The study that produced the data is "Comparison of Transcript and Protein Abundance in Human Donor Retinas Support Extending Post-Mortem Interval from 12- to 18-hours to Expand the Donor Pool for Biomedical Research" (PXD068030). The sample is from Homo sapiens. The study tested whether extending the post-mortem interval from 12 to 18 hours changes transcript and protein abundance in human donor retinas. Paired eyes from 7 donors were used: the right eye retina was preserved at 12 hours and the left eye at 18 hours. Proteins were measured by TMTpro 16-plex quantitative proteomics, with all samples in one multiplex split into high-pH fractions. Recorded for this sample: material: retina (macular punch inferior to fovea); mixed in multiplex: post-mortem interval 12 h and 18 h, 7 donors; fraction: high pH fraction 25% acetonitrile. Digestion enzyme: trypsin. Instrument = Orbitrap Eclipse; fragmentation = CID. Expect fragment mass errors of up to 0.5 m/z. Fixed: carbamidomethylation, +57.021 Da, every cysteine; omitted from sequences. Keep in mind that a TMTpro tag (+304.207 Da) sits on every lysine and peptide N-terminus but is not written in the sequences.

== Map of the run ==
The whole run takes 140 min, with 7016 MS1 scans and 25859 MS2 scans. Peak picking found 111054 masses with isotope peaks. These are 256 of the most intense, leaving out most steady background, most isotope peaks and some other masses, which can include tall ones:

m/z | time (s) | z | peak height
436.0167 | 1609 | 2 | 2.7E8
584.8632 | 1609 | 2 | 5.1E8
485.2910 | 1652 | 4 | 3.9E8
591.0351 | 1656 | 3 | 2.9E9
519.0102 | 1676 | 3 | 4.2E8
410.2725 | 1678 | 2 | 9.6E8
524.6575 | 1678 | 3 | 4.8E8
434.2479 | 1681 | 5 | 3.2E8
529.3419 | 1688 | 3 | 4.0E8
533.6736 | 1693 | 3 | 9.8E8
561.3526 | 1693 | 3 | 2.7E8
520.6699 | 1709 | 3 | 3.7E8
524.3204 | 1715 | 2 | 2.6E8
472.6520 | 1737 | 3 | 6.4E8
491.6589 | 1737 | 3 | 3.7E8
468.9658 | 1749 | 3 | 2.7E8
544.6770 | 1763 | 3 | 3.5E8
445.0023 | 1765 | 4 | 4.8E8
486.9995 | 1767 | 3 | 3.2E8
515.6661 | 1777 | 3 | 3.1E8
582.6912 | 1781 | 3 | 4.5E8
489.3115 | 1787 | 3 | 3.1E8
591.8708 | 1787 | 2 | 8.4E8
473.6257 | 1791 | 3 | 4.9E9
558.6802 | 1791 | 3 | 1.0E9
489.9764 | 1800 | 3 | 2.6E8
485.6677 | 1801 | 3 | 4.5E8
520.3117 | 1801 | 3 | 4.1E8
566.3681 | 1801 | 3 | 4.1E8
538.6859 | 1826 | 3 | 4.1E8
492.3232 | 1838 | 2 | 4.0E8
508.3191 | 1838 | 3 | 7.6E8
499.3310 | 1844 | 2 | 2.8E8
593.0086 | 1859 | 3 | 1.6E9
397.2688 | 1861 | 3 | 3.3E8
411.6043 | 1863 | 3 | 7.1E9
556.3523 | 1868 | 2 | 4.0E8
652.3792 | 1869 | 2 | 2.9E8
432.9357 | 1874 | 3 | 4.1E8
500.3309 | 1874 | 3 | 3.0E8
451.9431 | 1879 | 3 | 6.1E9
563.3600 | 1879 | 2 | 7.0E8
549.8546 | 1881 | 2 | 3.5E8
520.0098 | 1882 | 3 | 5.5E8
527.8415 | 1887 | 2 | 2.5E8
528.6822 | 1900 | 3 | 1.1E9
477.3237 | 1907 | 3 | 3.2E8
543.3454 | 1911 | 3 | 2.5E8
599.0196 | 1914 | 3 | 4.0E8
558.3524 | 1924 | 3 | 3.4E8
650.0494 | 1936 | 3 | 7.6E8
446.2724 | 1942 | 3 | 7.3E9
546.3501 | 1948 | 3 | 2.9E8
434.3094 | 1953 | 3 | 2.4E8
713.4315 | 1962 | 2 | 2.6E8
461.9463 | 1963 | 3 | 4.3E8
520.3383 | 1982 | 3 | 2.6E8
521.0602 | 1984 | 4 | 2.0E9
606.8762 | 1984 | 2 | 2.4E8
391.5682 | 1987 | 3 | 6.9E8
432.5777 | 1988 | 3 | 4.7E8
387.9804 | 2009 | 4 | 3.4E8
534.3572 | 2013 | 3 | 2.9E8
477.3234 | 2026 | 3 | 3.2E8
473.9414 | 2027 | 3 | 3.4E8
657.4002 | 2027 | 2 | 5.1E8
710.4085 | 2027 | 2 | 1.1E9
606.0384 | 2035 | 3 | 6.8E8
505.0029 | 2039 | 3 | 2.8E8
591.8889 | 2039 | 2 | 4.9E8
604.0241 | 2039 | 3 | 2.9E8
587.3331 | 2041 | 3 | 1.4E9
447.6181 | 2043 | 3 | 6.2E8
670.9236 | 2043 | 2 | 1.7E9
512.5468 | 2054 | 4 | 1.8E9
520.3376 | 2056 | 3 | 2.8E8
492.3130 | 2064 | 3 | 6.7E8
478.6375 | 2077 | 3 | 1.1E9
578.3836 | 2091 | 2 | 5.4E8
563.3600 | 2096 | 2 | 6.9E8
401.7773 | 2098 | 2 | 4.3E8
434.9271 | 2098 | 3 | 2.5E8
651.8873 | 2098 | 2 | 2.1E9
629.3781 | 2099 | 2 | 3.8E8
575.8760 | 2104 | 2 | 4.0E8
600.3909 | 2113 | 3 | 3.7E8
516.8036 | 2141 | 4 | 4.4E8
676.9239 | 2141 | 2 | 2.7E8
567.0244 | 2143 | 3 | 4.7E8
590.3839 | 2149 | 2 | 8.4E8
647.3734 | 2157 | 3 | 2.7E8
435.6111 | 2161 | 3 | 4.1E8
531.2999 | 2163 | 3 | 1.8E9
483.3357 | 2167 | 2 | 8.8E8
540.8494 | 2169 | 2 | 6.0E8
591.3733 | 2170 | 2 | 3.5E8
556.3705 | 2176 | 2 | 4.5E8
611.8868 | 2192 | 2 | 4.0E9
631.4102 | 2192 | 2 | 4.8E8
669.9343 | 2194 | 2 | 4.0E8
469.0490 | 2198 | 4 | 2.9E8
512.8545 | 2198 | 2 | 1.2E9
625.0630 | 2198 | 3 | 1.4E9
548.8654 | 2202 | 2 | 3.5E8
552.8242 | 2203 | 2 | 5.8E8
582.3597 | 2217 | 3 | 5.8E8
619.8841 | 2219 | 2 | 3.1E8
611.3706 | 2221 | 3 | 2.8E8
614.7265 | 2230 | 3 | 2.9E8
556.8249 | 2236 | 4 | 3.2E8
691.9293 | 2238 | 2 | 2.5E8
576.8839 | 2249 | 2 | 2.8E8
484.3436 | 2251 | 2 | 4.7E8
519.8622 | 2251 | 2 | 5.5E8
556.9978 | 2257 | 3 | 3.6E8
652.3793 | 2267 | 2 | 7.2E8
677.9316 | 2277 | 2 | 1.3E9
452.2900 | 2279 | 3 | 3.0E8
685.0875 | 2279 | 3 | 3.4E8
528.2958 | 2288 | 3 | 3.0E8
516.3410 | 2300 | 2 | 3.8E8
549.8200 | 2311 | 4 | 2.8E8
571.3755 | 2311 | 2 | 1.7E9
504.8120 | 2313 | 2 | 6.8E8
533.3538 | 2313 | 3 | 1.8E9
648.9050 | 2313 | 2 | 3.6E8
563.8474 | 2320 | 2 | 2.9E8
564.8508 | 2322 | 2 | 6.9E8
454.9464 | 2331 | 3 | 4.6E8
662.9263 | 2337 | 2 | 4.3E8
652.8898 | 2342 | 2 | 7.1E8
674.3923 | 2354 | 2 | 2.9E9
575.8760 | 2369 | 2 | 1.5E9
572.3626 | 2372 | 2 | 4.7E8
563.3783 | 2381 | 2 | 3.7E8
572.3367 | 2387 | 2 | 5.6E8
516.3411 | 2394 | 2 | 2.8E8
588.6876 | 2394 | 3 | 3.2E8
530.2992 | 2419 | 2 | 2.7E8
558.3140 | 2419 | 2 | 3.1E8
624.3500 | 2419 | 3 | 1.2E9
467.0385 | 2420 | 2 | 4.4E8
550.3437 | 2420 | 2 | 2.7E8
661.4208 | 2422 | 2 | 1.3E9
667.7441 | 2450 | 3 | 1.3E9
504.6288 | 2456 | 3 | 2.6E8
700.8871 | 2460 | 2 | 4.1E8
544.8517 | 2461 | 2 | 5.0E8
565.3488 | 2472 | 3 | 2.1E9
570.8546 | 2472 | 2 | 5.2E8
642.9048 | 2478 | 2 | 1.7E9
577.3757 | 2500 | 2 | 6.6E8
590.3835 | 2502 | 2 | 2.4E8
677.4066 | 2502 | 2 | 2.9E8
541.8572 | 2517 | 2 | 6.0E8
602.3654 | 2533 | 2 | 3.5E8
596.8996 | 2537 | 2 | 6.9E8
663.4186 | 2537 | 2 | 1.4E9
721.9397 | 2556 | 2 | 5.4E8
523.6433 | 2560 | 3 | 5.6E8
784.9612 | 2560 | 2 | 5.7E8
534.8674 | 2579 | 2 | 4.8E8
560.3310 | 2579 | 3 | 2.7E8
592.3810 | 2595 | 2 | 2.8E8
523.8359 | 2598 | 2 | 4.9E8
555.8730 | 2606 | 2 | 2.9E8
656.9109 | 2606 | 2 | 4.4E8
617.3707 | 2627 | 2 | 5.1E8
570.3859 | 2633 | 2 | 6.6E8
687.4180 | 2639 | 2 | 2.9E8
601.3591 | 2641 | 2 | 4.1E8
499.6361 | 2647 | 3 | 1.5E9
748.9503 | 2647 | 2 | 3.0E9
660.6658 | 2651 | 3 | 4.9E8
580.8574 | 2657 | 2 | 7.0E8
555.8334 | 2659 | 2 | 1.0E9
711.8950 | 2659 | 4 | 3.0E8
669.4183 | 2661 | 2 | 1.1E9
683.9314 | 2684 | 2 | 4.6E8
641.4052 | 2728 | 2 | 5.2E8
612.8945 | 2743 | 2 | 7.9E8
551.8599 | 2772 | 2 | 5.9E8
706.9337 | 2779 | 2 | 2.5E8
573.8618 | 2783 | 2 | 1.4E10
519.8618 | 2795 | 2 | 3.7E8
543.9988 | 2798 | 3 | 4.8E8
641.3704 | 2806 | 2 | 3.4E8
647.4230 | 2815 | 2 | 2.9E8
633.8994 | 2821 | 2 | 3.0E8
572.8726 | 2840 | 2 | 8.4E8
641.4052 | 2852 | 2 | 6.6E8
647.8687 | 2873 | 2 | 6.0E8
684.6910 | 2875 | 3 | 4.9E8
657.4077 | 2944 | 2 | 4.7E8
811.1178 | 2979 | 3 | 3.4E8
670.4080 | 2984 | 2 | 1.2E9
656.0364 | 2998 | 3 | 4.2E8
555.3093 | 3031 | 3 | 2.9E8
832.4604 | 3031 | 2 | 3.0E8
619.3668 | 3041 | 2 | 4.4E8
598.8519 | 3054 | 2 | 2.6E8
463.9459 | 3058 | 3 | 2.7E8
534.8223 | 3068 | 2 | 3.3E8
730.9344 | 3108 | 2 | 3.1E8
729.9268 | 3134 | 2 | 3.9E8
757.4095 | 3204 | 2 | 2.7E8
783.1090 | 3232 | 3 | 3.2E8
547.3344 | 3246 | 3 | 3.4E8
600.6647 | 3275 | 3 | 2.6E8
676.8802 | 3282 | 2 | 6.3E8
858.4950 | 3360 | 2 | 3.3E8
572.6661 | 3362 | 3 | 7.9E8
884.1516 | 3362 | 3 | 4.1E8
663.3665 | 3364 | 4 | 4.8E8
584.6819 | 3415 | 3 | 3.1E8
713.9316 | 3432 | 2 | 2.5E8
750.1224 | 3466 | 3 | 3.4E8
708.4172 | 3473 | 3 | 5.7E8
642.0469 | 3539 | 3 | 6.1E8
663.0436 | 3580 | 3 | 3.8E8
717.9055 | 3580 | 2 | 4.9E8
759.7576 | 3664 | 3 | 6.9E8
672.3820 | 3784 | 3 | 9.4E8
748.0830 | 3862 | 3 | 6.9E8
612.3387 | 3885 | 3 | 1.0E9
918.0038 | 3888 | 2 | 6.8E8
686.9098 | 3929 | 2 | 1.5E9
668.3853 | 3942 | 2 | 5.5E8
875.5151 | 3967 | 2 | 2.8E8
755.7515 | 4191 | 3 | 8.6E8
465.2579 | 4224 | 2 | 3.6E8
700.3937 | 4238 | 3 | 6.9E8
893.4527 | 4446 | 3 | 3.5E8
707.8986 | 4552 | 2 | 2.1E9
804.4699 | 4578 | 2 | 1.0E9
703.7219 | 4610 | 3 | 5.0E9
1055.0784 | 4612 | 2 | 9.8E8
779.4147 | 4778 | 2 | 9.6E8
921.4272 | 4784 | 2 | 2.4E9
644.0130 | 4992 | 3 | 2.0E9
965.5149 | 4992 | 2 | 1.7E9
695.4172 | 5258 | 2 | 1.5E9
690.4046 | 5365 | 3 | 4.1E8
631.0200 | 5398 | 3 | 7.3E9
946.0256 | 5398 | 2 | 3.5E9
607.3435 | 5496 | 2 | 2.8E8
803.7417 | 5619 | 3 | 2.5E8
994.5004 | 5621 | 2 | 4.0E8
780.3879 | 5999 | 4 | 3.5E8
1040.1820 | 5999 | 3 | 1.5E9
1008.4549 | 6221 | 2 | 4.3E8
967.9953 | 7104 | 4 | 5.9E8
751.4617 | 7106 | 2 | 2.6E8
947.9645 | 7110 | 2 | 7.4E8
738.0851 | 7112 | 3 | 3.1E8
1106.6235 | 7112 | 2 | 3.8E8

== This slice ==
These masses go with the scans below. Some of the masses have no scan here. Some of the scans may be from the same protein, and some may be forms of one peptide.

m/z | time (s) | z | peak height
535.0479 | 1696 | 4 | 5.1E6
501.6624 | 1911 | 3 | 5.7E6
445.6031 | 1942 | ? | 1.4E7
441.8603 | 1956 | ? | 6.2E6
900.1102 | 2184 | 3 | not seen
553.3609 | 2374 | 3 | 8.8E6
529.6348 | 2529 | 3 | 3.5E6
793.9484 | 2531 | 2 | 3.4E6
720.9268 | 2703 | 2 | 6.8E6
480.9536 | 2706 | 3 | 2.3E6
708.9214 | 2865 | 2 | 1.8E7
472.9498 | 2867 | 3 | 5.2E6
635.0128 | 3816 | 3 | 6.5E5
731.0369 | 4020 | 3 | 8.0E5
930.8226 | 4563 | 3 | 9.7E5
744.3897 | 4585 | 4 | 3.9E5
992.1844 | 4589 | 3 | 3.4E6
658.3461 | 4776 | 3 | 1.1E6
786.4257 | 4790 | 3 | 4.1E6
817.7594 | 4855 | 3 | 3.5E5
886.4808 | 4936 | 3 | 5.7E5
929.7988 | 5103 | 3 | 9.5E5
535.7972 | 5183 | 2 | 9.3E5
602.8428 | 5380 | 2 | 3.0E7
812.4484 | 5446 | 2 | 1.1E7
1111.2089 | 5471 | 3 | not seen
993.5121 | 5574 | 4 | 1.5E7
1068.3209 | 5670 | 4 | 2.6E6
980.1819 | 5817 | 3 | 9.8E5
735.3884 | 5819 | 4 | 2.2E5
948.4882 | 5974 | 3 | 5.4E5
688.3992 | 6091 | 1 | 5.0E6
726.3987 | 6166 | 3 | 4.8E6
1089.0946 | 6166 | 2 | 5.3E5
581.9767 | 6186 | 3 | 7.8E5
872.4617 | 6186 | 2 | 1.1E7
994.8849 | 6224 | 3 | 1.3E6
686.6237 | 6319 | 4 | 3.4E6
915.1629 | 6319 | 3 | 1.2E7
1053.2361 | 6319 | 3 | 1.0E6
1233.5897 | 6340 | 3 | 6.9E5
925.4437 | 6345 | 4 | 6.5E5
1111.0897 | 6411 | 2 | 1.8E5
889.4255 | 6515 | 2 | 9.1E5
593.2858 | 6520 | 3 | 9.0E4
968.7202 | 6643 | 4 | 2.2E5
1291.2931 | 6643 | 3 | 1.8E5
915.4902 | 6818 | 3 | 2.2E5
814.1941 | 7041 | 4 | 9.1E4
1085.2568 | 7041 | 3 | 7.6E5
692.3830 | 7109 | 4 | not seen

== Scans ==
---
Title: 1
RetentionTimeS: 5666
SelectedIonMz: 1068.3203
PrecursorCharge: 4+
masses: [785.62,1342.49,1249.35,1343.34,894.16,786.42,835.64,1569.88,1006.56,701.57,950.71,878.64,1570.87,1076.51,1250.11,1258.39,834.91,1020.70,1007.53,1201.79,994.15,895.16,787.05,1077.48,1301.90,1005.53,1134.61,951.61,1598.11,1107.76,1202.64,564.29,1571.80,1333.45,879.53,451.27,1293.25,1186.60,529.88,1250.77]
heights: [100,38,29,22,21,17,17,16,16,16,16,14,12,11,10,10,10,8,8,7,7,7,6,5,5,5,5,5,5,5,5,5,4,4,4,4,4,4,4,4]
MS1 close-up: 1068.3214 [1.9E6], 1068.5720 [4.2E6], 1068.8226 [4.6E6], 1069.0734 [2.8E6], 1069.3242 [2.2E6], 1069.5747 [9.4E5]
Potential peptides:
- GDTPASATAPTEAAQIISAAGDTLSVPAPAVQPEESLK | 90%
Fragment matches: 785.62 y12²⁺, 1342.49 b26-H2O²⁺, 1249.35 b24-H2O²⁺, 894.16 b16²⁺, 1569.88 y12, 1006.56 y6, 701.57 y10²⁺, 950.71 b17²⁺, 878.64 y14²⁺, 1570.87 y12 iso1, 1076.51 b9, 1258.39 b24²⁺, 834.91 y13²⁺, 1020.70 b19-H2O²⁺, 1007.53 y6 iso1, 1201.79 b23²⁺, 1077.48 b9 iso1, 1301.90 b25²⁺, 1005.53 b8, 1134.61 y7, 1598.11 y29²⁺, 564.29 y2, 451.27 y1, 1186.60 y21²⁺

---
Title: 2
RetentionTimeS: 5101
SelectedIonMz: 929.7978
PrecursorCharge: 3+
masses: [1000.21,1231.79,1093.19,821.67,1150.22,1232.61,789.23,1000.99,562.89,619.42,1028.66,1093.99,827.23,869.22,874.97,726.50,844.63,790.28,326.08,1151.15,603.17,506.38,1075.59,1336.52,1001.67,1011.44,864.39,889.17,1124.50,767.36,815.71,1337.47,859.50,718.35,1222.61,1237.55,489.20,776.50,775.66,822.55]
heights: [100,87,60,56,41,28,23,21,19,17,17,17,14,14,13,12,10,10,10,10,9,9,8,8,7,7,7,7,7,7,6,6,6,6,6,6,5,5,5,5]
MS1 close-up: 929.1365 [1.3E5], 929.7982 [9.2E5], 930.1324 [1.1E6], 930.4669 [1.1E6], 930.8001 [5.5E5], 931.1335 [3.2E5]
Potential peptides:
- TNTNEFLIDVDKGENYCF | 99%
Fragment matches: 1000.21 b12²⁺, 1231.79 b16²⁺, 1093.19 b14²⁺, 1150.22 b15²⁺, 789.23 y6, 562.89 b7²⁺, 619.42 b8²⁺, 1028.66 b13²⁺, 726.50 b10²⁺, 790.28 y6 iso1, 326.08 y2, 603.17 y4, 506.38 b6²⁺, 1336.52 y8, 1011.44 b6, 864.39 b5, 889.17 y12²⁺, 1124.50 b7, 1337.47 y8 iso1, 1222.61 b16-H2O²⁺, 1237.55 b8, 489.20 y3

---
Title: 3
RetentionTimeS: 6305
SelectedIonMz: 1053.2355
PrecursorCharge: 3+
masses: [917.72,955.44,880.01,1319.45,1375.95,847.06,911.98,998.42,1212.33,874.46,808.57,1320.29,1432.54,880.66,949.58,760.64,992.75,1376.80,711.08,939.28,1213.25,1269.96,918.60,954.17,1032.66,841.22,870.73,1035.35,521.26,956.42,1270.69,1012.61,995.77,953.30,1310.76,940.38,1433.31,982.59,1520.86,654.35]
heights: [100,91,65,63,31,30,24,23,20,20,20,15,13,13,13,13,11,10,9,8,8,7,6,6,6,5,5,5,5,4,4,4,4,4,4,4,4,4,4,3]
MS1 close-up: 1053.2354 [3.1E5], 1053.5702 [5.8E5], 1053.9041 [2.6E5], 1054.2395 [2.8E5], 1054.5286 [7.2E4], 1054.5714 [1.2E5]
Potential peptides:
- VVVAENFDEIVNNENKDVLIEF | 60%
- something else | 40%
Fragment matches: 1319.45 b18²⁺, 1375.95 b19²⁺, 1212.33 b16²⁺, 874.46 b13²⁺, 808.57 b12-H2O²⁺, 1432.54 b20²⁺, 760.64 b11²⁺, 711.08 b10²⁺, 939.28 b14²⁺, 521.26 y4

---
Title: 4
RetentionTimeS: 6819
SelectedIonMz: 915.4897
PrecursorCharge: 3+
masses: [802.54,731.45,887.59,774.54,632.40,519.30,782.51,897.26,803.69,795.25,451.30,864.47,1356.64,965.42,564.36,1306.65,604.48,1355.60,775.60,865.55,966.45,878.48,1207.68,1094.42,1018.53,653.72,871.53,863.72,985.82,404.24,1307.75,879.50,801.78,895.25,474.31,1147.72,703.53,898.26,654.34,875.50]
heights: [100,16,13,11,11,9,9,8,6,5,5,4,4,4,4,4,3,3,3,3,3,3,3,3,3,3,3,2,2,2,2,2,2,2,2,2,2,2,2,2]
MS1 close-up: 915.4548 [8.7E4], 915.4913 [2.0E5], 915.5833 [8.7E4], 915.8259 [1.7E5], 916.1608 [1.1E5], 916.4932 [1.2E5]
Potential peptides:
- N[+0.9840]VDMLSELVQEYDEPILK | 85%
- something else | 15%
Fragment matches: 774.54 y4, 519.30 b2, 782.51 b11²⁺, 451.30 y1, 965.42 b6, 564.36 y2, 1306.65 b9, 775.60 y4 iso1, 966.45 b6 iso1, 878.48 b5, 1207.68 b8, 1094.42 b7, 1018.53 y6, 1307.75 b9 iso1

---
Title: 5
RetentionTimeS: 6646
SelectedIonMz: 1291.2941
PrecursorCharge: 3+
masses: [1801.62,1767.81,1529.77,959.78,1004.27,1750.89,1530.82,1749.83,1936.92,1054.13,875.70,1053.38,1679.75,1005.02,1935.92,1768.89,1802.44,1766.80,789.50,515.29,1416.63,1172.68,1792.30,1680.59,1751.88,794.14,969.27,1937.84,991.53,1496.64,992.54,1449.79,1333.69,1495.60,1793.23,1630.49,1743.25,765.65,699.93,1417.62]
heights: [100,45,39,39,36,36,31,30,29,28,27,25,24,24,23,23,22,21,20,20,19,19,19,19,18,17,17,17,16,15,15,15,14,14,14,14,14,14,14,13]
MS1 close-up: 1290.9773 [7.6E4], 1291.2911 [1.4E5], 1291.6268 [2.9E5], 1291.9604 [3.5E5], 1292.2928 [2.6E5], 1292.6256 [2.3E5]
Potential peptides:
- TAQAIFDDSYLGYSVAVGDFNGDGIDDFVSGVPR | 90%
Fragment matches: 1529.77 b11, 1004.27 b16²⁺, 1530.82 b11 iso1, 1749.83 b13, 1679.75 b29²⁺, 1935.92 b15, 1766.80 y17, 789.50 b5, 515.29 y5, 1416.63 b10, 1792.30 b32-H2O²⁺ or b32-NH3²⁺, 794.14 b12²⁺, 969.27 y19²⁺, 991.53 y9, 1333.69 y13, 1417.62 b10 iso1

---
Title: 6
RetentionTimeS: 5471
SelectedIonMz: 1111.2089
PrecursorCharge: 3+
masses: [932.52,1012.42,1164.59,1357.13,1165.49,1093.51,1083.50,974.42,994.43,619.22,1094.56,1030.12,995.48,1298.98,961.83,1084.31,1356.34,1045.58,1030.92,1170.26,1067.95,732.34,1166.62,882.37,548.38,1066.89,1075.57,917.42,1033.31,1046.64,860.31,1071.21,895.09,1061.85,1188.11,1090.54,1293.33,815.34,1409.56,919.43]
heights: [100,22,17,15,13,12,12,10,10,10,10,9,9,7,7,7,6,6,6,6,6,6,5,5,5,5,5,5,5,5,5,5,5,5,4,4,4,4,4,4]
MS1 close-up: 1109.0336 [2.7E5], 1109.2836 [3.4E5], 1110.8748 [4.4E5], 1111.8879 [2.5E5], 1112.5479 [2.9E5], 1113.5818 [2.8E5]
Potential peptides:
- YMNPAIVAPDGFDIIDM[+15.9949]TAGGQINSDQR as its M+2 isotope | 80%
- YMN[+0.9840]PAIVAPDGFDIIDM[+15.9949]TAGGQINSDQR as its M+1 isotope | 10%
- something else | 10%
Fragment matches (first sequence): 1164.59 b8, 1357.13 y26-H2O²⁺, 1165.49 b8 iso1, 1093.51 b7, 1083.50 y20²⁺ or b17-H2O²⁺, 974.42 y9, 994.43 b6, 619.22 y5, 1094.56 b7 iso1, 1356.34 b23²⁺, 1045.58 y10, 732.34 y6, 1075.57 b7-H2O, 917.42 y8, 1046.64 y10 iso1, 860.31 y7

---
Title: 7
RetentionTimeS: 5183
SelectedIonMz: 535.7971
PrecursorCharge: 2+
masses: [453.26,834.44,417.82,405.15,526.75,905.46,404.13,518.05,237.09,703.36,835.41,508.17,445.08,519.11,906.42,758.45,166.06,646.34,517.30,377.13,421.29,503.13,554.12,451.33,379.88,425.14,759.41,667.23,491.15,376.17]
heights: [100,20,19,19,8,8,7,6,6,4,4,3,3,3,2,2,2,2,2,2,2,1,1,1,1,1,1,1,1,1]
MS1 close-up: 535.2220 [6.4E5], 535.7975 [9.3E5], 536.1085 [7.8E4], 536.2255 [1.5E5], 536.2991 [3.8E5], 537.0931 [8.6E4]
Potential peptides:
- VLEGMAF | 99%
Fragment matches: 834.44 b5, 526.75 parent-H2O²⁺, 905.46 b6, 404.13 b1, 237.09 y2, 703.36 b4, 835.41 b5 iso1, 906.42 b6 iso1, 166.06 y1, 646.34 b3, 517.30 b2

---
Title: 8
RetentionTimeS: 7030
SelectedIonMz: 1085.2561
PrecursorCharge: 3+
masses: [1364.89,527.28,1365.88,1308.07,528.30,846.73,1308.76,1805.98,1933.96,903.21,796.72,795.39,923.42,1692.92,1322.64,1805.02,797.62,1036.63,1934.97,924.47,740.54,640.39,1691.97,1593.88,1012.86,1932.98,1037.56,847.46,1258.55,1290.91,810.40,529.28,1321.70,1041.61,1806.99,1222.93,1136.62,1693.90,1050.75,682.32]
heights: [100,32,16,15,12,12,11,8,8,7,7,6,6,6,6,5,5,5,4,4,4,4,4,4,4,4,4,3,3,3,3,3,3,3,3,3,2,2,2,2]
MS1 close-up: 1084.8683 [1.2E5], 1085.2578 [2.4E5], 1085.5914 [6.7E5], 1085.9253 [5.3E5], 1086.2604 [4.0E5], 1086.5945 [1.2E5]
Potential peptides:
- QEYVELGDQLLVLQPGDEIAVIPPISGG | 90%
Fragment matches: 527.28 y6, 1308.07 b21²⁺, 528.30 y6 iso1, 846.73 b12²⁺, 1805.02 b13, 640.39 y7, 1691.97 b12, 1932.98 b14, 810.40 y9, 1321.70 y14, 1222.93 b19²⁺

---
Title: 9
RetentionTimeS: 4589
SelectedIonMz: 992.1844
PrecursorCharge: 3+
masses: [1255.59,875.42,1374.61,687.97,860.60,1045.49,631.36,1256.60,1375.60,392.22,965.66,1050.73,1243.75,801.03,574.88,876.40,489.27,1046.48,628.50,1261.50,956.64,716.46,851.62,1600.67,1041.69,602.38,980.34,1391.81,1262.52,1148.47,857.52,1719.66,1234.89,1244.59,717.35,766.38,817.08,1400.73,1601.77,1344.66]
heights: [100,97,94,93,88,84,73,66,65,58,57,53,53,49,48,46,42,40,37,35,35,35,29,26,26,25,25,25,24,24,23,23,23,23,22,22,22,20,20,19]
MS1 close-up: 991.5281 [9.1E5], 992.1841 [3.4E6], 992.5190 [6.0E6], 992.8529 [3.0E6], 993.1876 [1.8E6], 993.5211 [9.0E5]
Potential peptides:
- SPGGSSGGEGALIGSGGSPLGLGTDIGGSIR | 90%
Fragment matches: 1255.59 y13, 875.42 y9, 1374.61 b13, 687.97 b13²⁺, 860.60 b18²⁺, 1045.49 y11, 631.36 b12²⁺, 1256.60 y13 iso1, 1375.60 b13 iso1, 392.22 b1, 965.66 b20²⁺, 1050.73 b22²⁺, 1243.75 y29²⁺ or b26²⁺, 801.03 y18²⁺, 574.88 b11²⁺, 876.40 y9 iso1, 489.27 b2 or y5, 1046.48 y11 iso1, 628.50 y13²⁺, 1261.50 b12, 956.64 b20-H2O²⁺, 716.46 b14²⁺, 851.62 b18-H2O²⁺, 1600.67 y18, 1041.69 b22-H2O²⁺, 602.38 y6, 1391.81 b30-H2O²⁺, 1262.52 b12 iso1, 1148.47 b11, 857.52 y19²⁺, 1719.66 b18, 717.35 y7, 817.08 b17²⁺, 1400.73 b30²⁺, 1601.77 y18 iso1, 1344.66 b29²⁺

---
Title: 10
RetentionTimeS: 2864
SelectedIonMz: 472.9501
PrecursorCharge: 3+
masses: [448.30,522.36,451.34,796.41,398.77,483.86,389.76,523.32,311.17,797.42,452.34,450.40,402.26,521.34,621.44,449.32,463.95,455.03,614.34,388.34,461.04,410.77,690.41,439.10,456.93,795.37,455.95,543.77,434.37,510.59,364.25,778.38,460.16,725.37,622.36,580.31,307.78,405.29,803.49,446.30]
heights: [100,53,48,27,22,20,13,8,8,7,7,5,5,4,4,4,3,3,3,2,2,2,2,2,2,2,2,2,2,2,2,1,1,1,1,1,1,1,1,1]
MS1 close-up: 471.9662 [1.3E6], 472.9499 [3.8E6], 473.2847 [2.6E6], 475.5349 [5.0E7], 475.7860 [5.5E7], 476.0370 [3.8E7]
Potential peptides:
- AFDSAVAK | 99%
Fragment matches: 522.36 y2, 451.34 y1, 796.41 b5, 398.77 b5²⁺, 483.86 b7²⁺, 389.76 b5-H2O²⁺, 311.17 y3²⁺, 797.42 b5 iso1, 452.34 y1 iso1, 521.34 y7²⁺, 621.44 y3, 725.37 b4, 622.36 y3 iso1

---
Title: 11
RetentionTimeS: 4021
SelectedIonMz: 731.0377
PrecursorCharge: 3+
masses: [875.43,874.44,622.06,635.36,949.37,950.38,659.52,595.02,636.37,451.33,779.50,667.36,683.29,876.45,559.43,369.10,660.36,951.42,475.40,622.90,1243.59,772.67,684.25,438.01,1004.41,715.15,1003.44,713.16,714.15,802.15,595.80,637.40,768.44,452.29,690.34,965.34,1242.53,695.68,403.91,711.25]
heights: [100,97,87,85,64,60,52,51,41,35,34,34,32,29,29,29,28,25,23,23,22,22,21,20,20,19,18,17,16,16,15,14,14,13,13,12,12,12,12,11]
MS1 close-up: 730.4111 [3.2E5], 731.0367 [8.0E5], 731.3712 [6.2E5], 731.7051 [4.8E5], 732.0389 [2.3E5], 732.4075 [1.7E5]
Potential peptides:
- ACVPGCPAAEPSPASFLR | 90%
Fragment matches: 874.44 y8, 622.06 y12²⁺, 635.36 b3, 949.37 b6, 659.52 b10²⁺, 595.02 b9²⁺, 636.37 b3 iso1, 559.43 b8²⁺, 475.40 b6²⁺, 438.01 y8²⁺, 1003.44 y9, 690.34 y6, 1242.53 y12

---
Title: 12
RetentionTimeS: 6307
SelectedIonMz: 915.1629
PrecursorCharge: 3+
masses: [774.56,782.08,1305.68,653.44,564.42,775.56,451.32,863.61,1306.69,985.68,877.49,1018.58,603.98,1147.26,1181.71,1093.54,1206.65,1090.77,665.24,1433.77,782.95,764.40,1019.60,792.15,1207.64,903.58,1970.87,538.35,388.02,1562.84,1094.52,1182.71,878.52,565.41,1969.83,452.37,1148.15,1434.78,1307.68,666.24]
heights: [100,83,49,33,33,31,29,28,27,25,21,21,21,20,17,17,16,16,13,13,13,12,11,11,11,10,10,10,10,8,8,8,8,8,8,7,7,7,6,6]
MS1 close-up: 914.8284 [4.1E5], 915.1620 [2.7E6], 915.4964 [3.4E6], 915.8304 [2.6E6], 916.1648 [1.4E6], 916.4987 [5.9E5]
Against scan 4, this peptide measures about 0.98 Da lighter. Recurring here: that scan's b11²⁺, y1, y2, y4 and y6.
Potential peptides:
- NVDMLSELVQEYDEPILK | 99%
Fragment matches: 774.56 y4, 782.08 b11²⁺, 1305.68 b9, 653.44 b9²⁺, 564.42 y2, 775.56 y4 iso1, 451.32 y1, 863.61 b12²⁺, 1306.69 b9 iso1, 985.68 b14²⁺, 877.49 b5, 1018.58 y6, 603.98 b8²⁺, 1147.26 b17²⁺, 1181.71 y7, 1093.54 b7, 1206.65 b8, 1090.77 b16²⁺, 1433.77 b10, 764.40 b4, 1019.60 y6 iso1, 1207.64 b8 iso1, 903.58 y5, 1970.87 b14 iso1, 388.02 y4²⁺, 1562.84 b11, 1094.52 b7 iso1, 1182.71 y7 iso1, 878.52 b5 iso1, 565.41 y2 iso1, 1969.83 b14, 1434.78 b10 iso1

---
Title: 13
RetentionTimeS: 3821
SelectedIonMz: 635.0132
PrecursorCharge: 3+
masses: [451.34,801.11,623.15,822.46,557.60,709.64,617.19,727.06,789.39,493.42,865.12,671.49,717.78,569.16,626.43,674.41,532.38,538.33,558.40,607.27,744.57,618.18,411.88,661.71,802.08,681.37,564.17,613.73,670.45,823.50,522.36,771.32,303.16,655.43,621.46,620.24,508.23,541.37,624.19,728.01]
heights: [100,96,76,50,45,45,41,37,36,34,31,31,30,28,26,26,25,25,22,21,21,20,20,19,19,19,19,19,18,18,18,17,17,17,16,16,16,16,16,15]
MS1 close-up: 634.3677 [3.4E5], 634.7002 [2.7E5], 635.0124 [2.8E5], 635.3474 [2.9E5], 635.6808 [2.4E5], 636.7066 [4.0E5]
Potential peptides:
- IYQIYEGTSQIQR | 90%
Fragment matches: 801.11 b11²⁺, 822.46 b4, 557.60 b6²⁺, 709.64 b3, 789.39 y7, 865.12 b12²⁺, 671.49 b9-H2O²⁺, 744.57 b10²⁺, 661.71 y11²⁺, 681.37 a3, 823.50 b4 iso1, 303.16 y2, 541.37 y9²⁺

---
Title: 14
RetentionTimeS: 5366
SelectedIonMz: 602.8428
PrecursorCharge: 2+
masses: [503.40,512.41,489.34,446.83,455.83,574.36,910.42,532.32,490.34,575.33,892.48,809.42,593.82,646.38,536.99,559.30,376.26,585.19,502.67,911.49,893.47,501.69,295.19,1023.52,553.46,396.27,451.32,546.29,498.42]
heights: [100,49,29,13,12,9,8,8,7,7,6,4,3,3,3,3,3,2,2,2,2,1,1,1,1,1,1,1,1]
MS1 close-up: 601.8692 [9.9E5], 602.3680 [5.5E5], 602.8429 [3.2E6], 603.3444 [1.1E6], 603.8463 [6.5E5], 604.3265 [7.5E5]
Potential peptides:
- DLIYTLY | 80%
- something else | 20%
Fragment matches: 910.42 b5, 892.48 b5-H2O, 809.42 b4, 593.82 parent-H2O²⁺, 646.38 b3, 559.30 y4, 911.49 b5 iso1, 893.47 b5-H2O iso1, 295.19 y2, 1023.52 b6, 396.27 y3

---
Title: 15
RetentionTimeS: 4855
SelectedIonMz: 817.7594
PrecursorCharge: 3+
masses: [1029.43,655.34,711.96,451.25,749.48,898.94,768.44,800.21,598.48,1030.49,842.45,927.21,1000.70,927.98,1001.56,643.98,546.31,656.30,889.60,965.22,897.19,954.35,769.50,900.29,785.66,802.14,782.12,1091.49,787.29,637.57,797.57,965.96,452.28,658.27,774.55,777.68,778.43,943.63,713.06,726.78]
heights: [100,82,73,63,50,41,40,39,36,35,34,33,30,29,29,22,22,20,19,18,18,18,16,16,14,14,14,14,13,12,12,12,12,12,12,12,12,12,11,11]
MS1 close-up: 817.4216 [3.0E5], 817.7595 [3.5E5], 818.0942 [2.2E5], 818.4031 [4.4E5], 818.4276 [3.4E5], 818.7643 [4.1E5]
Potential peptides:
- GLYDFEPENQGELGFK | 99%
Fragment matches: 1029.43 b6, 655.34 y3, 711.96 y10²⁺, 451.25 y1, 749.48 b10²⁺, 898.94 b13²⁺, 768.44 y4, 598.48 y2, 1030.49 b6 iso1, 842.45 b12²⁺, 927.21 b14²⁺, 1000.70 b15²⁺, 656.30 y3 iso1, 954.35 y6, 769.50 y4 iso1, 900.29 b5, 452.28 y1 iso1, 777.68 b11²⁺

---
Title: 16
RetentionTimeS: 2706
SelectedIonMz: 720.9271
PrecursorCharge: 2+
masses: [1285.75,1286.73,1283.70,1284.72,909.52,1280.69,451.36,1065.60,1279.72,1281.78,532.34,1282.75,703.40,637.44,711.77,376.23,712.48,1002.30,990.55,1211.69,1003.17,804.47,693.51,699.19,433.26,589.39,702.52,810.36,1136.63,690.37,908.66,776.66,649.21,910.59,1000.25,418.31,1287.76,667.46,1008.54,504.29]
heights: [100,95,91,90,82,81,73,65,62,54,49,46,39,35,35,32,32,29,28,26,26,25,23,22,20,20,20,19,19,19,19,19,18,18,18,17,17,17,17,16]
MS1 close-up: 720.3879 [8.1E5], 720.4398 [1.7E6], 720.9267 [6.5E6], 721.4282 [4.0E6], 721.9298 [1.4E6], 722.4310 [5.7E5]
Potential peptides:
- AGVGQSWK | 99%
Fragment matches: 909.52 y5, 451.36 y1, 1065.60 y7, 532.34 b3, 637.44 y2, 711.77 parent-H2O²⁺, 376.23 b1, 990.55 b7, 804.47 b6, 433.26 b2, 589.39 b4, 910.59 y5 iso1, 1008.54 y6, 504.29 a3

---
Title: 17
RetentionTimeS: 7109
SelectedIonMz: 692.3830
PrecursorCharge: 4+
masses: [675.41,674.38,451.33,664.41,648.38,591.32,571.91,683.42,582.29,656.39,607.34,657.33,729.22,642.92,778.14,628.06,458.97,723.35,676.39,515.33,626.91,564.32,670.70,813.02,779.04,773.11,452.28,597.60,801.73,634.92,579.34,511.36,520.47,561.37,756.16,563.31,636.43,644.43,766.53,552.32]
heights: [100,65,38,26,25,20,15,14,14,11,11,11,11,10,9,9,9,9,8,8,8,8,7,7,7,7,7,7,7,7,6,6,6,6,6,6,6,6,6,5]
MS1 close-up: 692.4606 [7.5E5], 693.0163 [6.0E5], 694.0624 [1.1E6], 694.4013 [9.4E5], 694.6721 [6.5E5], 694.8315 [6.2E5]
Potential peptides:
- NEALIALLNEGEELEELMK | 60%
- something else | 40%
Fragment matches: 451.33 y1, 591.32 a3, 582.29 y2, 564.32 y2-H2O, 813.02 y11²⁺, 452.28 y1 iso1

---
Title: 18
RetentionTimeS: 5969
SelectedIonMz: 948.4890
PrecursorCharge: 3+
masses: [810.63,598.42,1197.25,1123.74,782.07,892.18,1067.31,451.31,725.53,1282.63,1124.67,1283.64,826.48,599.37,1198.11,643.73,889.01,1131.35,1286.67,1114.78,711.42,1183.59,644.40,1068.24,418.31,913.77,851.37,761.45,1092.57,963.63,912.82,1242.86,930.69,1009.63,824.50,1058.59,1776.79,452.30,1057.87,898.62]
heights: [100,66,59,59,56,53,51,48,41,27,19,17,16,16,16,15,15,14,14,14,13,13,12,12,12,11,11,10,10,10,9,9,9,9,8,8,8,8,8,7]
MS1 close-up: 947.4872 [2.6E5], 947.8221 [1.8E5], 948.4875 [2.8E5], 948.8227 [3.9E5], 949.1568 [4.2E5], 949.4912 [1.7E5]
Potential peptides:
- IDIDN[+0.9840]SGYVSDYELQDLFK | 95%
Fragment matches: 598.42 y2, 1197.25 b18²⁺, 1123.74 b17²⁺, 1067.31 b16²⁺, 451.31 y1, 1282.63 b9, 1283.64 b9 iso1, 826.48 y4, 599.37 y2 iso1, 889.01 b13²⁺, 1114.78 b17-H2O²⁺, 711.42 y3, 1183.59 b8, 418.31 b1, 761.45 b4, 963.63 b6, 912.82 y12²⁺, 1009.63 b15²⁺, 824.50 b12²⁺, 1776.79 b13, 452.30 y1 iso1, 1057.87 b16-H2O²⁺

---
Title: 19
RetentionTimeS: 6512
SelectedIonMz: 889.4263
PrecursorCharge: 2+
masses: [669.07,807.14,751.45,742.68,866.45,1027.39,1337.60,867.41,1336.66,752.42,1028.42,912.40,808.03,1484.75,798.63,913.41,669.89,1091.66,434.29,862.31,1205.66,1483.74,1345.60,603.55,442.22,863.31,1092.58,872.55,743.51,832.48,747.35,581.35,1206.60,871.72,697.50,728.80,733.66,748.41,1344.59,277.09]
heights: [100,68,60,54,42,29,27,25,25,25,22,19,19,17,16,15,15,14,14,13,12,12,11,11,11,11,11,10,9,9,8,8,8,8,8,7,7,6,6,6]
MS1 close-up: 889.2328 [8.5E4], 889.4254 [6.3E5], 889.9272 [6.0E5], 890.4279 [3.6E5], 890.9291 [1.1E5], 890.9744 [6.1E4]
Potential peptides:
- EFGIDPQNMFEF | 99%
Fragment matches: 751.45 b4, 866.45 b5, 1027.39 y8, 867.41 b5 iso1, 1336.66 b9, 752.42 b4 iso1, 1028.42 y8 iso1, 912.40 y7, 1091.66 b7, 434.29 b1, 1205.66 b8, 1483.74 b10, 442.22 y3, 1092.58 b7 iso1, 581.35 b2, 1206.60 b8 iso1, 1344.59 y11, 277.09 y2-H2O

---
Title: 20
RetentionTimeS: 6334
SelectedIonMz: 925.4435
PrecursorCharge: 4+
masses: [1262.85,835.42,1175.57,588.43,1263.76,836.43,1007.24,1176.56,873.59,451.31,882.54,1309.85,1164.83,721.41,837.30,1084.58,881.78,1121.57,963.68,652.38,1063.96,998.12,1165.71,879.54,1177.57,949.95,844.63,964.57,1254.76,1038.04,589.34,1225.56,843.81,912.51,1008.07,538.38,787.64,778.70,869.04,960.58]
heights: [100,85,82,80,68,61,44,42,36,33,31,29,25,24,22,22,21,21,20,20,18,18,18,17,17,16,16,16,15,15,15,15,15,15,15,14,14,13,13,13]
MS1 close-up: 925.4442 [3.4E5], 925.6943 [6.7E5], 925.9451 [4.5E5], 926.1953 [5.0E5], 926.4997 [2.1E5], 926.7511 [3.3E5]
Potential peptides:
- GMLDNPNEPVSDLSYFDCIESVMENSK | 90%
Fragment matches: 1262.85 y19²⁺, 835.42 b5, 1175.57 b8, 588.43 b8²⁺ or b3-H2O, 1007.24 y14²⁺, 1176.56 b8 iso1, 451.31 y1, 1164.83 y17²⁺, 721.41 b4, 963.68 y13²⁺, 652.38 y3, 1063.96 y15²⁺, 998.12 y14-H2O²⁺, 843.81 b13²⁺, 912.51 y5, 538.38 y2

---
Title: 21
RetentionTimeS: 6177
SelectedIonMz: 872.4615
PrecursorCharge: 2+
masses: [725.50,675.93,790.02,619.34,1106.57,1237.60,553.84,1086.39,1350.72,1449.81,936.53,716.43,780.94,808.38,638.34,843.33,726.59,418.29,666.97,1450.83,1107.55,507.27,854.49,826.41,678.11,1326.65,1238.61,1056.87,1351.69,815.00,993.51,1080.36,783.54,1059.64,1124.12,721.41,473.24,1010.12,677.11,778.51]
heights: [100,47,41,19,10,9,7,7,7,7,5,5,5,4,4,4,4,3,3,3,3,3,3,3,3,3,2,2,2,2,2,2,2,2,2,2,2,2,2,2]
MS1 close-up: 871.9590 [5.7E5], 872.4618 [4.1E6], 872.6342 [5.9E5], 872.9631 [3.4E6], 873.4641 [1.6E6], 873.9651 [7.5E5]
Potential peptides:
- ISDTGSAGLMLVEF | 99%
Fragment matches: 1106.57 b9, 1237.60 b10, 1350.72 b11, 1449.81 b12, 936.53 b7, 808.38 y7, 638.34 y5, 418.29 b1, 1450.83 b12 iso1, 1107.55 b9 iso1, 507.27 y4, 1326.65 y13, 1238.61 b10 iso1, 1351.69 b11 iso1, 993.51 b8, 721.41 b4, 778.51 b5

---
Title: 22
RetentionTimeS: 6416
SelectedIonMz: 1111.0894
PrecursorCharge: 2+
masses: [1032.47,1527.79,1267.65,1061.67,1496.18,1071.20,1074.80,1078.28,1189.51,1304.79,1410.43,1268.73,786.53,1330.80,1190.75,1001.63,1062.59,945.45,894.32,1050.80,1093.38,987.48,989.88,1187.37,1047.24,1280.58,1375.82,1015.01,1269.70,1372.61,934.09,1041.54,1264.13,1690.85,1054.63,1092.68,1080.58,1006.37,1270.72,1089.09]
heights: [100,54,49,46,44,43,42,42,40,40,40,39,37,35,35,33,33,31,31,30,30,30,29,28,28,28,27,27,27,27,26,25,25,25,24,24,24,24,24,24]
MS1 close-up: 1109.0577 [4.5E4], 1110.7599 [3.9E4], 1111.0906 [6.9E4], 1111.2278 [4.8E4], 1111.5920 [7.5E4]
Potential peptides:
- LLAALMDDEVGSGEDLLR | 90%
Fragment matches: 1032.47 b7, 1074.80 y10, 1189.51 y11, 1304.79 y12, 786.53 b5, 945.45 y9, 1375.82 b10, 1690.85 y16

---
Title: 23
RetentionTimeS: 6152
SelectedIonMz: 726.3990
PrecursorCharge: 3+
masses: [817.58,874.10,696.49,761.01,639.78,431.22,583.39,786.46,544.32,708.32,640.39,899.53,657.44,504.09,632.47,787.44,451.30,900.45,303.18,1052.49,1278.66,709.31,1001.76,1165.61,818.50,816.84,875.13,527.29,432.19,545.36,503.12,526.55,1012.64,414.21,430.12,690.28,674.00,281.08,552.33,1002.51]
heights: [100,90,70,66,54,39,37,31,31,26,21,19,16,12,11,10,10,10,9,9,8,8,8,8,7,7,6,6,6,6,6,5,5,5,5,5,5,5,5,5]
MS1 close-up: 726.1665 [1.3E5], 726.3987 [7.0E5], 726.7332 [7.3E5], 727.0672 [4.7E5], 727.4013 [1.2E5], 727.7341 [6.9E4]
Potential peptides:
- LTEECDLLIEIIQQR | 99%
Fragment matches: 817.58 b11²⁺, 874.10 b12²⁺, 696.49 b9²⁺, 761.01 b10²⁺, 639.78 b8²⁺, 431.22 y3, 583.39 b7²⁺, 786.46 y6, 544.32 y4, 899.53 y7, 657.44 y5, 787.44 y6 iso1, 900.45 y7 iso1, 303.18 y2, 1052.49 b6, 1278.66 b8, 1165.61 b7, 527.29 y4-NH3, 432.19 y3 iso1, 545.36 y4 iso1, 1012.64 y8, 414.21 y3-NH3

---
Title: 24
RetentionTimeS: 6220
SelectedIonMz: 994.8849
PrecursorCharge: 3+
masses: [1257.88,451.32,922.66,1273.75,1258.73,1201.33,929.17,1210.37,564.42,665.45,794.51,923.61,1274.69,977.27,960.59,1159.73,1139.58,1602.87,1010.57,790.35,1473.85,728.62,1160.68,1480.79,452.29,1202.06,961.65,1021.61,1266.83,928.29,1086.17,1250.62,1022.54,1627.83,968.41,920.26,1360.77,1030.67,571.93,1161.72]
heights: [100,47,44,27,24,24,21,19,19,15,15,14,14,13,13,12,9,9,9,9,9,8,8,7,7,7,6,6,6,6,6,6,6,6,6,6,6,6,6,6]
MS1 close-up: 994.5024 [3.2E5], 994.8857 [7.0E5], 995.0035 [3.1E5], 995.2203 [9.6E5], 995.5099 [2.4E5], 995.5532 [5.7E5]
Potential peptides:
- EDQLGLSLLSLEQLESEETLK | 99%
Fragment matches: 1257.88 b20-H2O²⁺, 451.32 y1, 922.66 b14²⁺, 1273.75 b9, 1201.33 b19-H2O²⁺, 1210.37 b19²⁺, 564.42 y2, 665.45 y3, 794.51 y4, 1274.69 b9 iso1, 960.59 b6, 1159.73 b18²⁺, 1139.58 y7, 1602.87 b12, 1010.57 y6, 790.35 b4, 1473.85 b11, 728.62 b11-H2O²⁺, 1160.68 b8, 452.29 y1 iso1, 961.65 b6 iso1, 1021.61 b16-H2O²⁺, 1086.17 b17-H2O²⁺, 968.41 y14²⁺, 1360.77 b10, 1161.72 b8 iso1

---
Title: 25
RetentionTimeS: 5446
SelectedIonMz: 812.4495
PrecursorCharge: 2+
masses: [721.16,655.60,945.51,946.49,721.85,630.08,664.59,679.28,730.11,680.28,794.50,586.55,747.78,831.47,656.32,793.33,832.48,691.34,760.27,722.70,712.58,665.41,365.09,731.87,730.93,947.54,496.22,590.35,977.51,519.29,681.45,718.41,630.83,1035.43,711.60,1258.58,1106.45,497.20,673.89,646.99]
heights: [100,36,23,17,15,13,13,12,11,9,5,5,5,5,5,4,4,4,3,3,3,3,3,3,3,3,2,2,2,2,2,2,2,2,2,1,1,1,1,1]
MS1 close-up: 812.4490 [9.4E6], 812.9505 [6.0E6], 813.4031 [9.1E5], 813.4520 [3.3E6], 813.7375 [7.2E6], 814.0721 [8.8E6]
Potential peptides:
- TLAQLNPESSLF | 90%
Fragment matches: 945.51 b6, 946.49 b6 iso1, 679.28 y6, 831.47 b5, 793.33 y7, 590.35 b3, 519.29 b2, 718.41 b4, 1258.58 b9

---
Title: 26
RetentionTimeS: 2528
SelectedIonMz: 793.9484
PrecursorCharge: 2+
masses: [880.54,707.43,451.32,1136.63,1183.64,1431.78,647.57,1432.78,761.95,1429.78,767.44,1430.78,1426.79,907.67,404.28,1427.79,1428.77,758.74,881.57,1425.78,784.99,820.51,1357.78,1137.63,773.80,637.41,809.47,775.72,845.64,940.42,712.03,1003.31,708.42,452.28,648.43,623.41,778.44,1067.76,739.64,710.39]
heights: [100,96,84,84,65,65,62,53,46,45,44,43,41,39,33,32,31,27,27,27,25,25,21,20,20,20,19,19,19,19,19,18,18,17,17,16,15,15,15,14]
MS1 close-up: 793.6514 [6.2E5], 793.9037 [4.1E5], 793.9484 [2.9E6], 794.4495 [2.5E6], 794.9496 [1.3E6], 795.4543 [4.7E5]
Potential peptides:
- VSTDLGSGDK | 99%
Fragment matches: 880.54 y6, 707.43 b4, 451.32 y1, 1136.63 b9, 1183.64 y9, 767.44 y5, 404.28 b1, 881.57 y6 iso1, 784.99 parent-H2O²⁺, 820.51 b5, 1137.63 b9 iso1, 708.42 b4 iso1, 452.28 y1 iso1, 623.41 y3, 710.39 y4

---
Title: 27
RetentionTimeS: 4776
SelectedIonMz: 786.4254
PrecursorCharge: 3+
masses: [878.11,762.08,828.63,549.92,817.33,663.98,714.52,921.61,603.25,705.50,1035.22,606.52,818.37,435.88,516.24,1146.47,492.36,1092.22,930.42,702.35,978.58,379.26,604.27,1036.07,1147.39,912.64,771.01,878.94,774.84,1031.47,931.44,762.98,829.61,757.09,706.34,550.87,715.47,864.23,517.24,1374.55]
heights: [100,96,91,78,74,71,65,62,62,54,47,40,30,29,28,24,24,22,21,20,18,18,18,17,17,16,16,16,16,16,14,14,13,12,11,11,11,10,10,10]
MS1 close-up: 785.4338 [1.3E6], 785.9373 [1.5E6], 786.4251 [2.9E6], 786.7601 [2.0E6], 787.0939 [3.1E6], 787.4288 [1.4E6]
Potential peptides:
- SHIDLIDLDTIDVSNLNR | 99%
Fragment matches: 878.11 b13²⁺, 762.08 b11-H2O²⁺, 828.63 b12²⁺, 549.92 b7²⁺, 817.33 y7, 663.98 b9²⁺, 714.52 b10²⁺, 921.61 b14²⁺, 603.25 y5, 705.50 b10-H2O²⁺, 1035.22 b16²⁺, 606.52 b8²⁺, 818.37 y7 iso1, 435.88 b5²⁺, 516.24 y4, 1146.47 y10, 492.36 b6²⁺, 1092.22 b17²⁺, 930.42 y8, 702.35 y6, 978.58 b15²⁺, 379.26 b4²⁺, 604.27 y5 iso1, 1147.39 y10 iso1, 912.64 b14-H2O²⁺, 771.01 b11²⁺, 1031.47 y9, 931.44 y8 iso1, 517.24 y4 iso1, 1374.55 y12

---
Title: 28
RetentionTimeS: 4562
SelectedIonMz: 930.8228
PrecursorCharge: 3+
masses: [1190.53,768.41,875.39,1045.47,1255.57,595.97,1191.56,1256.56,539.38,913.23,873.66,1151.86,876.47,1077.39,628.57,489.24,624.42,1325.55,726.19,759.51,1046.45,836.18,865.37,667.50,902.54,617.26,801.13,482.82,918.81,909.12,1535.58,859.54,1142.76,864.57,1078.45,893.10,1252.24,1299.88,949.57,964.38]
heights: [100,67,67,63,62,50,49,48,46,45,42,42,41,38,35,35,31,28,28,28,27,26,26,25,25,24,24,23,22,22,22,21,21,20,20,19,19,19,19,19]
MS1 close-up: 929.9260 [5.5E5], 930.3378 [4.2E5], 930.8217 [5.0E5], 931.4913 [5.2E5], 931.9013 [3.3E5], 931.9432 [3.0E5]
Relative to scan 9, this peptide measures about 184.08 Da lighter. The peaks in common include that scan's y9, y11, y13 and y18²⁺. Shifted by that mass, divided by the ion's charge: that scan's b11 to 964.38 (b9 here), b11²⁺ to 482.82 (b9²⁺ here), b12 to 1077.39 (b10 here), b12²⁺ to 539.38 (b10²⁺ here), b13 to 1190.53 (b11 here).
Potential peptides:
- GGSSGGEGALIGSGGSPLGLGTDIGGSIR | 90%
Fragment matches: 1190.53 b11, 768.41 b16²⁺, 875.39 y9, 1045.47 y11, 1255.57 y13, 1191.56 b11 iso1, 1256.56 y13 iso1, 539.38 b10²⁺, 873.66 b18²⁺, 1151.86 b24²⁺, 876.47 y9 iso1, 1077.39 b10, 489.24 y5, 624.42 b12²⁺, 759.51 b16-H2O²⁺, 1046.45 y11 iso1, 836.18 b7, 865.37 a8, 801.13 y18²⁺, 482.82 b9²⁺, 1535.58 b16, 1142.76 b24-H2O²⁺ or y26²⁺, 864.57 b18-H2O²⁺, 1078.45 b10 iso1, 893.10 b19-H2O²⁺, 1252.24 b27²⁺, 1299.88 b28-H2O²⁺, 949.57 y21²⁺ or b20-H2O²⁺, 964.38 b9

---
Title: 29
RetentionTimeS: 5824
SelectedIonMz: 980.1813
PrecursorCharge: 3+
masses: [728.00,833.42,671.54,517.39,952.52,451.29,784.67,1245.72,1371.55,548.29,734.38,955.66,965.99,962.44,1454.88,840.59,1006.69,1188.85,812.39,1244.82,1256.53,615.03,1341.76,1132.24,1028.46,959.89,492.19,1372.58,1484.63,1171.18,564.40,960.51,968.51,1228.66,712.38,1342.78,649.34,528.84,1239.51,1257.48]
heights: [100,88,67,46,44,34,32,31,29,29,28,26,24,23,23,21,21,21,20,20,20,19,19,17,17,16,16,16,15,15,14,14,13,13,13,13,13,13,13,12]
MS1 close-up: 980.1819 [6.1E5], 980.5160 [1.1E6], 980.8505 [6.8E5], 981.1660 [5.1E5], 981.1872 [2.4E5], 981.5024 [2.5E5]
Potential peptides:
- LVPLLDTGDIIIDGGNSEYR[+0.9840]DTTR | 90%
Fragment matches: 728.00 b11²⁺, 671.54 b10²⁺, 517.39 b2, 784.67 b12²⁺, 1371.55 y12, 955.66 b6, 1454.88 b11, 840.59 b5, 812.39 y6, 1256.53 y11, 615.03 b9²⁺, 1341.76 b10, 1028.46 y8, 492.19 y4, 1372.58 y12 iso1, 1484.63 y13, 1228.66 b9, 1342.78 b10 iso1, 649.34 y5, 528.84 b7²⁺, 1239.51 y11-NH3, 1257.48 y11 iso1

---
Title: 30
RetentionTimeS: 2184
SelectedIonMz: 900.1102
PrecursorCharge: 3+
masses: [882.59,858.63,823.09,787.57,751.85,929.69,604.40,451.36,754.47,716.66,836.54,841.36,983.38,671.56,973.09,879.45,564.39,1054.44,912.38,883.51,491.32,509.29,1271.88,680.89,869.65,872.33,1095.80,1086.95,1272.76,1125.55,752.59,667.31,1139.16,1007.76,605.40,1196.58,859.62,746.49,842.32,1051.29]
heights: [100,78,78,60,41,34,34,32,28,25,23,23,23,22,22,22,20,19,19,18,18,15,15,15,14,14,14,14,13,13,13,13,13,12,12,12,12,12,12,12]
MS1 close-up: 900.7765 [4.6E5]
Potential peptides:
- NGGGGGGGGSGLHCAGNGGGGGGGPRVVR as its M+2 isotope | 60%
- something else | 40%
Fragment matches: 836.54 b17²⁺ or y9-H2O, 1054.44 y25²⁺, 1007.76 b23²⁺, 1196.58 y14

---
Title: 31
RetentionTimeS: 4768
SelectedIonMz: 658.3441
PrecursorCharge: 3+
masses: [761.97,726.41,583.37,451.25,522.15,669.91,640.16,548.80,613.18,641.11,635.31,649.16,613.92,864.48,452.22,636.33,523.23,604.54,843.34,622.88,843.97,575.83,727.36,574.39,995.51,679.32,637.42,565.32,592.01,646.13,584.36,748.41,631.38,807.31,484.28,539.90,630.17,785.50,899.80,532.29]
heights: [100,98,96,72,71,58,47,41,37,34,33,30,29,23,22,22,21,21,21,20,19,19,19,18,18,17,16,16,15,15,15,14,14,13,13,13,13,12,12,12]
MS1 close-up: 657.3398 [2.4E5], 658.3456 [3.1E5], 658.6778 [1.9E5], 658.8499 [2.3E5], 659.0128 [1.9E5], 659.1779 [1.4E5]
Potential peptides:
- GGLM[+15.9949]QCEELIAYLR | 99%
Fragment matches: 761.97 b11²⁺, 726.41 b10²⁺, 451.25 y3, 522.15 y4, 669.91 b9²⁺, 548.80 b7²⁺, 613.18 b8²⁺, 635.31 y5, 452.22 y3 iso1, 523.23 y4 iso1, 843.34 b12²⁺, 679.32 b4, 748.41 y6, 807.31 b5, 539.90 b7-H2O²⁺, 899.80 b13²⁺, 532.29 b3

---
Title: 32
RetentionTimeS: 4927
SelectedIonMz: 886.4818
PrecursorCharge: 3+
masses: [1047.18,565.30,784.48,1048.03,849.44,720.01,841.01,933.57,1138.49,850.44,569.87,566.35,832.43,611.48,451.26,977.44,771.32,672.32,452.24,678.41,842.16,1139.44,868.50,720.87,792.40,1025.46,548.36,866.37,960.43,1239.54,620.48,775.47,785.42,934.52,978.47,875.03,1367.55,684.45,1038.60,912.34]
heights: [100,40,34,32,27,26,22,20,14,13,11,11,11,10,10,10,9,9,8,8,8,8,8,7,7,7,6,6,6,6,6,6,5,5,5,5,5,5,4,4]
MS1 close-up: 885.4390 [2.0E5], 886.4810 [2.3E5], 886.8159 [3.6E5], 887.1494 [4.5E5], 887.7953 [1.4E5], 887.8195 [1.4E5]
Potential peptides:
- DAYEELLTQAEIQGNINK | 99%
Fragment matches: 1047.18 b16²⁺, 565.30 y2, 784.48 b11²⁺, 849.44 y5, 720.01 b10²⁺, 841.01 b12²⁺, 933.57 b14²⁺, 1138.49 b7, 850.44 y5 iso1, 569.87 b7²⁺, 566.35 y2 iso1, 832.43 y5-NH3, 451.26 y1, 977.44 y6, 678.41 y3, 1139.44 b7 iso1, 792.40 y4, 1025.46 b6, 548.36 y2-NH3, 960.43 y6-NH3, 1239.54 b8, 978.47 y6 iso1, 1367.55 b9, 684.45 b9²⁺, 912.34 b5

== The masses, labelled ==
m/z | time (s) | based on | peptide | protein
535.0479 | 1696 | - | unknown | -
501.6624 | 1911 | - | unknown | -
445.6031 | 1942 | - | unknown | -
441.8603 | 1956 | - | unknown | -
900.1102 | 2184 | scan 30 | NGGGGGGGGSGLHCAGNGGGGGGGPRVVR as its M+2 isotope (uncertain) | SNX27, if the peptide is right
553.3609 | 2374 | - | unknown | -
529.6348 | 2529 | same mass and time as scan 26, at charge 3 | VSTDLGSGDK | LZIC
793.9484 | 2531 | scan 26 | VSTDLGSGDK | LZIC
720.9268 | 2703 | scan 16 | AGVGQSWK | F3
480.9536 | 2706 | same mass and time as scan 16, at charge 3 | AGVGQSWK | F3
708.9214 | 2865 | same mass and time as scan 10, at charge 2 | AFDSAVAK | IMMT
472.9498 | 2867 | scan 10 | AFDSAVAK | IMMT
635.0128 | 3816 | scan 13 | IYQIYEGTSQIQR | ACADM
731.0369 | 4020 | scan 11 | ACVPGCPAAEPSPASFLR | SBF1
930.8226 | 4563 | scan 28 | GGSSGGEGALIGSGGSPLGLGTDIGGSIR | FAAH
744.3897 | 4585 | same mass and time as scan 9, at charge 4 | SPGGSSGGEGALIGSGGSPLGLGTDIGGSIR | FAAH
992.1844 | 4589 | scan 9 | SPGGSSGGEGALIGSGGSPLGLGTDIGGSIR | FAAH
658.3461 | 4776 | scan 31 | GGLM[+15.9949]QCEELIAYLR | ITGAV
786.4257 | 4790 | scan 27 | SHIDLIDLDTIDVSNLNR | UBA2
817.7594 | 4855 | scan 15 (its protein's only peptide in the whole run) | GLYDFEPENQGELGFK | SH3GL3 (rests on one peptide)
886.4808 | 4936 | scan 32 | DAYEELLTQAEIQGNINK | IQGAP2
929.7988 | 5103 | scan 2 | TNTNEFLIDVDKGENYCF | F3
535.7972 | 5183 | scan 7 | VLEGMAF | SBF1
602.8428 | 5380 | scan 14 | DLIYTLY (uncertain) | F3, if the peptide is right
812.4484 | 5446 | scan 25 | TLAQLNPESSLF | GPI
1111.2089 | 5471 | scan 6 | YMNPAIVAPDGFDIIDM[+15.9949]TAGGQINSDQR as its M+2 isotope (uncertain) | IQGAP2
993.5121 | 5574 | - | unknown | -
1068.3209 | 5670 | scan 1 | GDTPASATAPTEAAQIISAAGDTLSVPAPAVQPEESLK | IMMT
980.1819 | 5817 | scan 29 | LVPLLDTGDIIIDGGNSEYR[+0.9840]DTTR | PGD
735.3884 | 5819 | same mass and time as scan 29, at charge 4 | LVPLLDTGDIIIDGGNSEYR[+0.9840]DTTR | PGD
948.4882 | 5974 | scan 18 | IDIDN[+0.9840]SGYVSDYELQDLFK | PLS1
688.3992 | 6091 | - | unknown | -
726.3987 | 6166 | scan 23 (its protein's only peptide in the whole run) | LTEECDLLIEIIQQR | MID1 (rests on one peptide)
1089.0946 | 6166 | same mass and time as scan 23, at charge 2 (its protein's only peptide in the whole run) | LTEECDLLIEIIQQR | MID1 (rests on one peptide)
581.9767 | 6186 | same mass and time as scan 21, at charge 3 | ISDTGSAGLMLVEF | PDIA3
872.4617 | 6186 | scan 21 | ISDTGSAGLMLVEF | PDIA3
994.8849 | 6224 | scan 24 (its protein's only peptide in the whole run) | EDQLGLSLLSLEQLESEETLK | ERCC2 (rests on one peptide)
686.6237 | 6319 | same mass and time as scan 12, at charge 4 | NVDMLSELVQEYDEPILK | NAP1L4
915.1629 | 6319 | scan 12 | NVDMLSELVQEYDEPILK | NAP1L4
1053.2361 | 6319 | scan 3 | VVVAENFDEIVNNENKDVLIEF (uncertain) | PDIA3, if the peptide is right
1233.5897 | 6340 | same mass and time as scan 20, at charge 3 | GMLDNPNEPVSDLSYFDCIESVMENSK | TLN2
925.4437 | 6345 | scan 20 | GMLDNPNEPVSDLSYFDCIESVMENSK | TLN2
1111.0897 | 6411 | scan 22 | LLAALMDDEVGSGEDLLR | TLN2
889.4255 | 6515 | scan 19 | EFGIDPQNMFEF | GPI
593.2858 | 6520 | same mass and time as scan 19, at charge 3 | EFGIDPQNMFEF | GPI
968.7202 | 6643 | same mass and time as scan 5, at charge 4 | TAQAIFDDSYLGYSVAVGDFNGDGIDDFVSGVPR | ITGAV
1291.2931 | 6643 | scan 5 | TAQAIFDDSYLGYSVAVGDFNGDGIDDFVSGVPR | ITGAV
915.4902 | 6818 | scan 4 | N[+0.9840]VDMLSELVQEYDEPILK | NAP1L4
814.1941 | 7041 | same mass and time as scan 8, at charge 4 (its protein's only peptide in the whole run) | QEYVELGDQLLVLQPGDEIAVIPPISGG | MOCS2 (rests on one peptide)
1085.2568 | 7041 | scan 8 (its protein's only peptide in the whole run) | QEYVELGDQLLVLQPGDEIAVIPPISGG | MOCS2 (rests on one peptide)
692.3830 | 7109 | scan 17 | NEALIALLNEGEELEELMK (uncertain) | PLS1, if the peptide is right

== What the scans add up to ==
- Scans 1 and 10: 2 peptides of MICOS complex subunit MIC60 (IMMT, Q16891). These scans cover residues 133-170 and 444-451 of its 758 residues.
- Scans 2 and 16: 2 peptides of Tissue factor (F3, P13726). These scans cover residues 202-219 and 280-287 of its 295 residues. Scan 14 may belong here too.
- Scans 5 and 31: 2 peptides of Integrin alpha-V (ITGAV, P06756). These scans cover residues 242-275 and 560-573 of its 1048 residues.
- Scans 6 and 32: 2 peptides of Ras GTPase-activating-like protein IQGAP2 (IQGAP2, Q13576). These scans cover residues 283-300 and 1108-1135 of its 1575 residues.
- Scans 7 and 11: 2 peptides of Myotubularin-related protein 5 (SBF1, O95248). These scans cover residues 420-426 and 1370-1387 of its 1868 residues.
- Scans 9 and 28: 2 peptides of Fatty-acid amide hydrolase 1 (FAAH, O00519). These scans cover residues 213-243 of its 579 residues.
- Scans 19 and 25: 2 peptides of Glucose-6-phosphate isomerase (GPI, P06744). These scans cover residues 195-206 and 255-266 of its 558 residues.
- Scans 20 and 22: 2 peptides of Talin-2 (TLN2, Q9Y4G6). These scans cover residues 596-613 and 1377-1403 of its 2542 residues.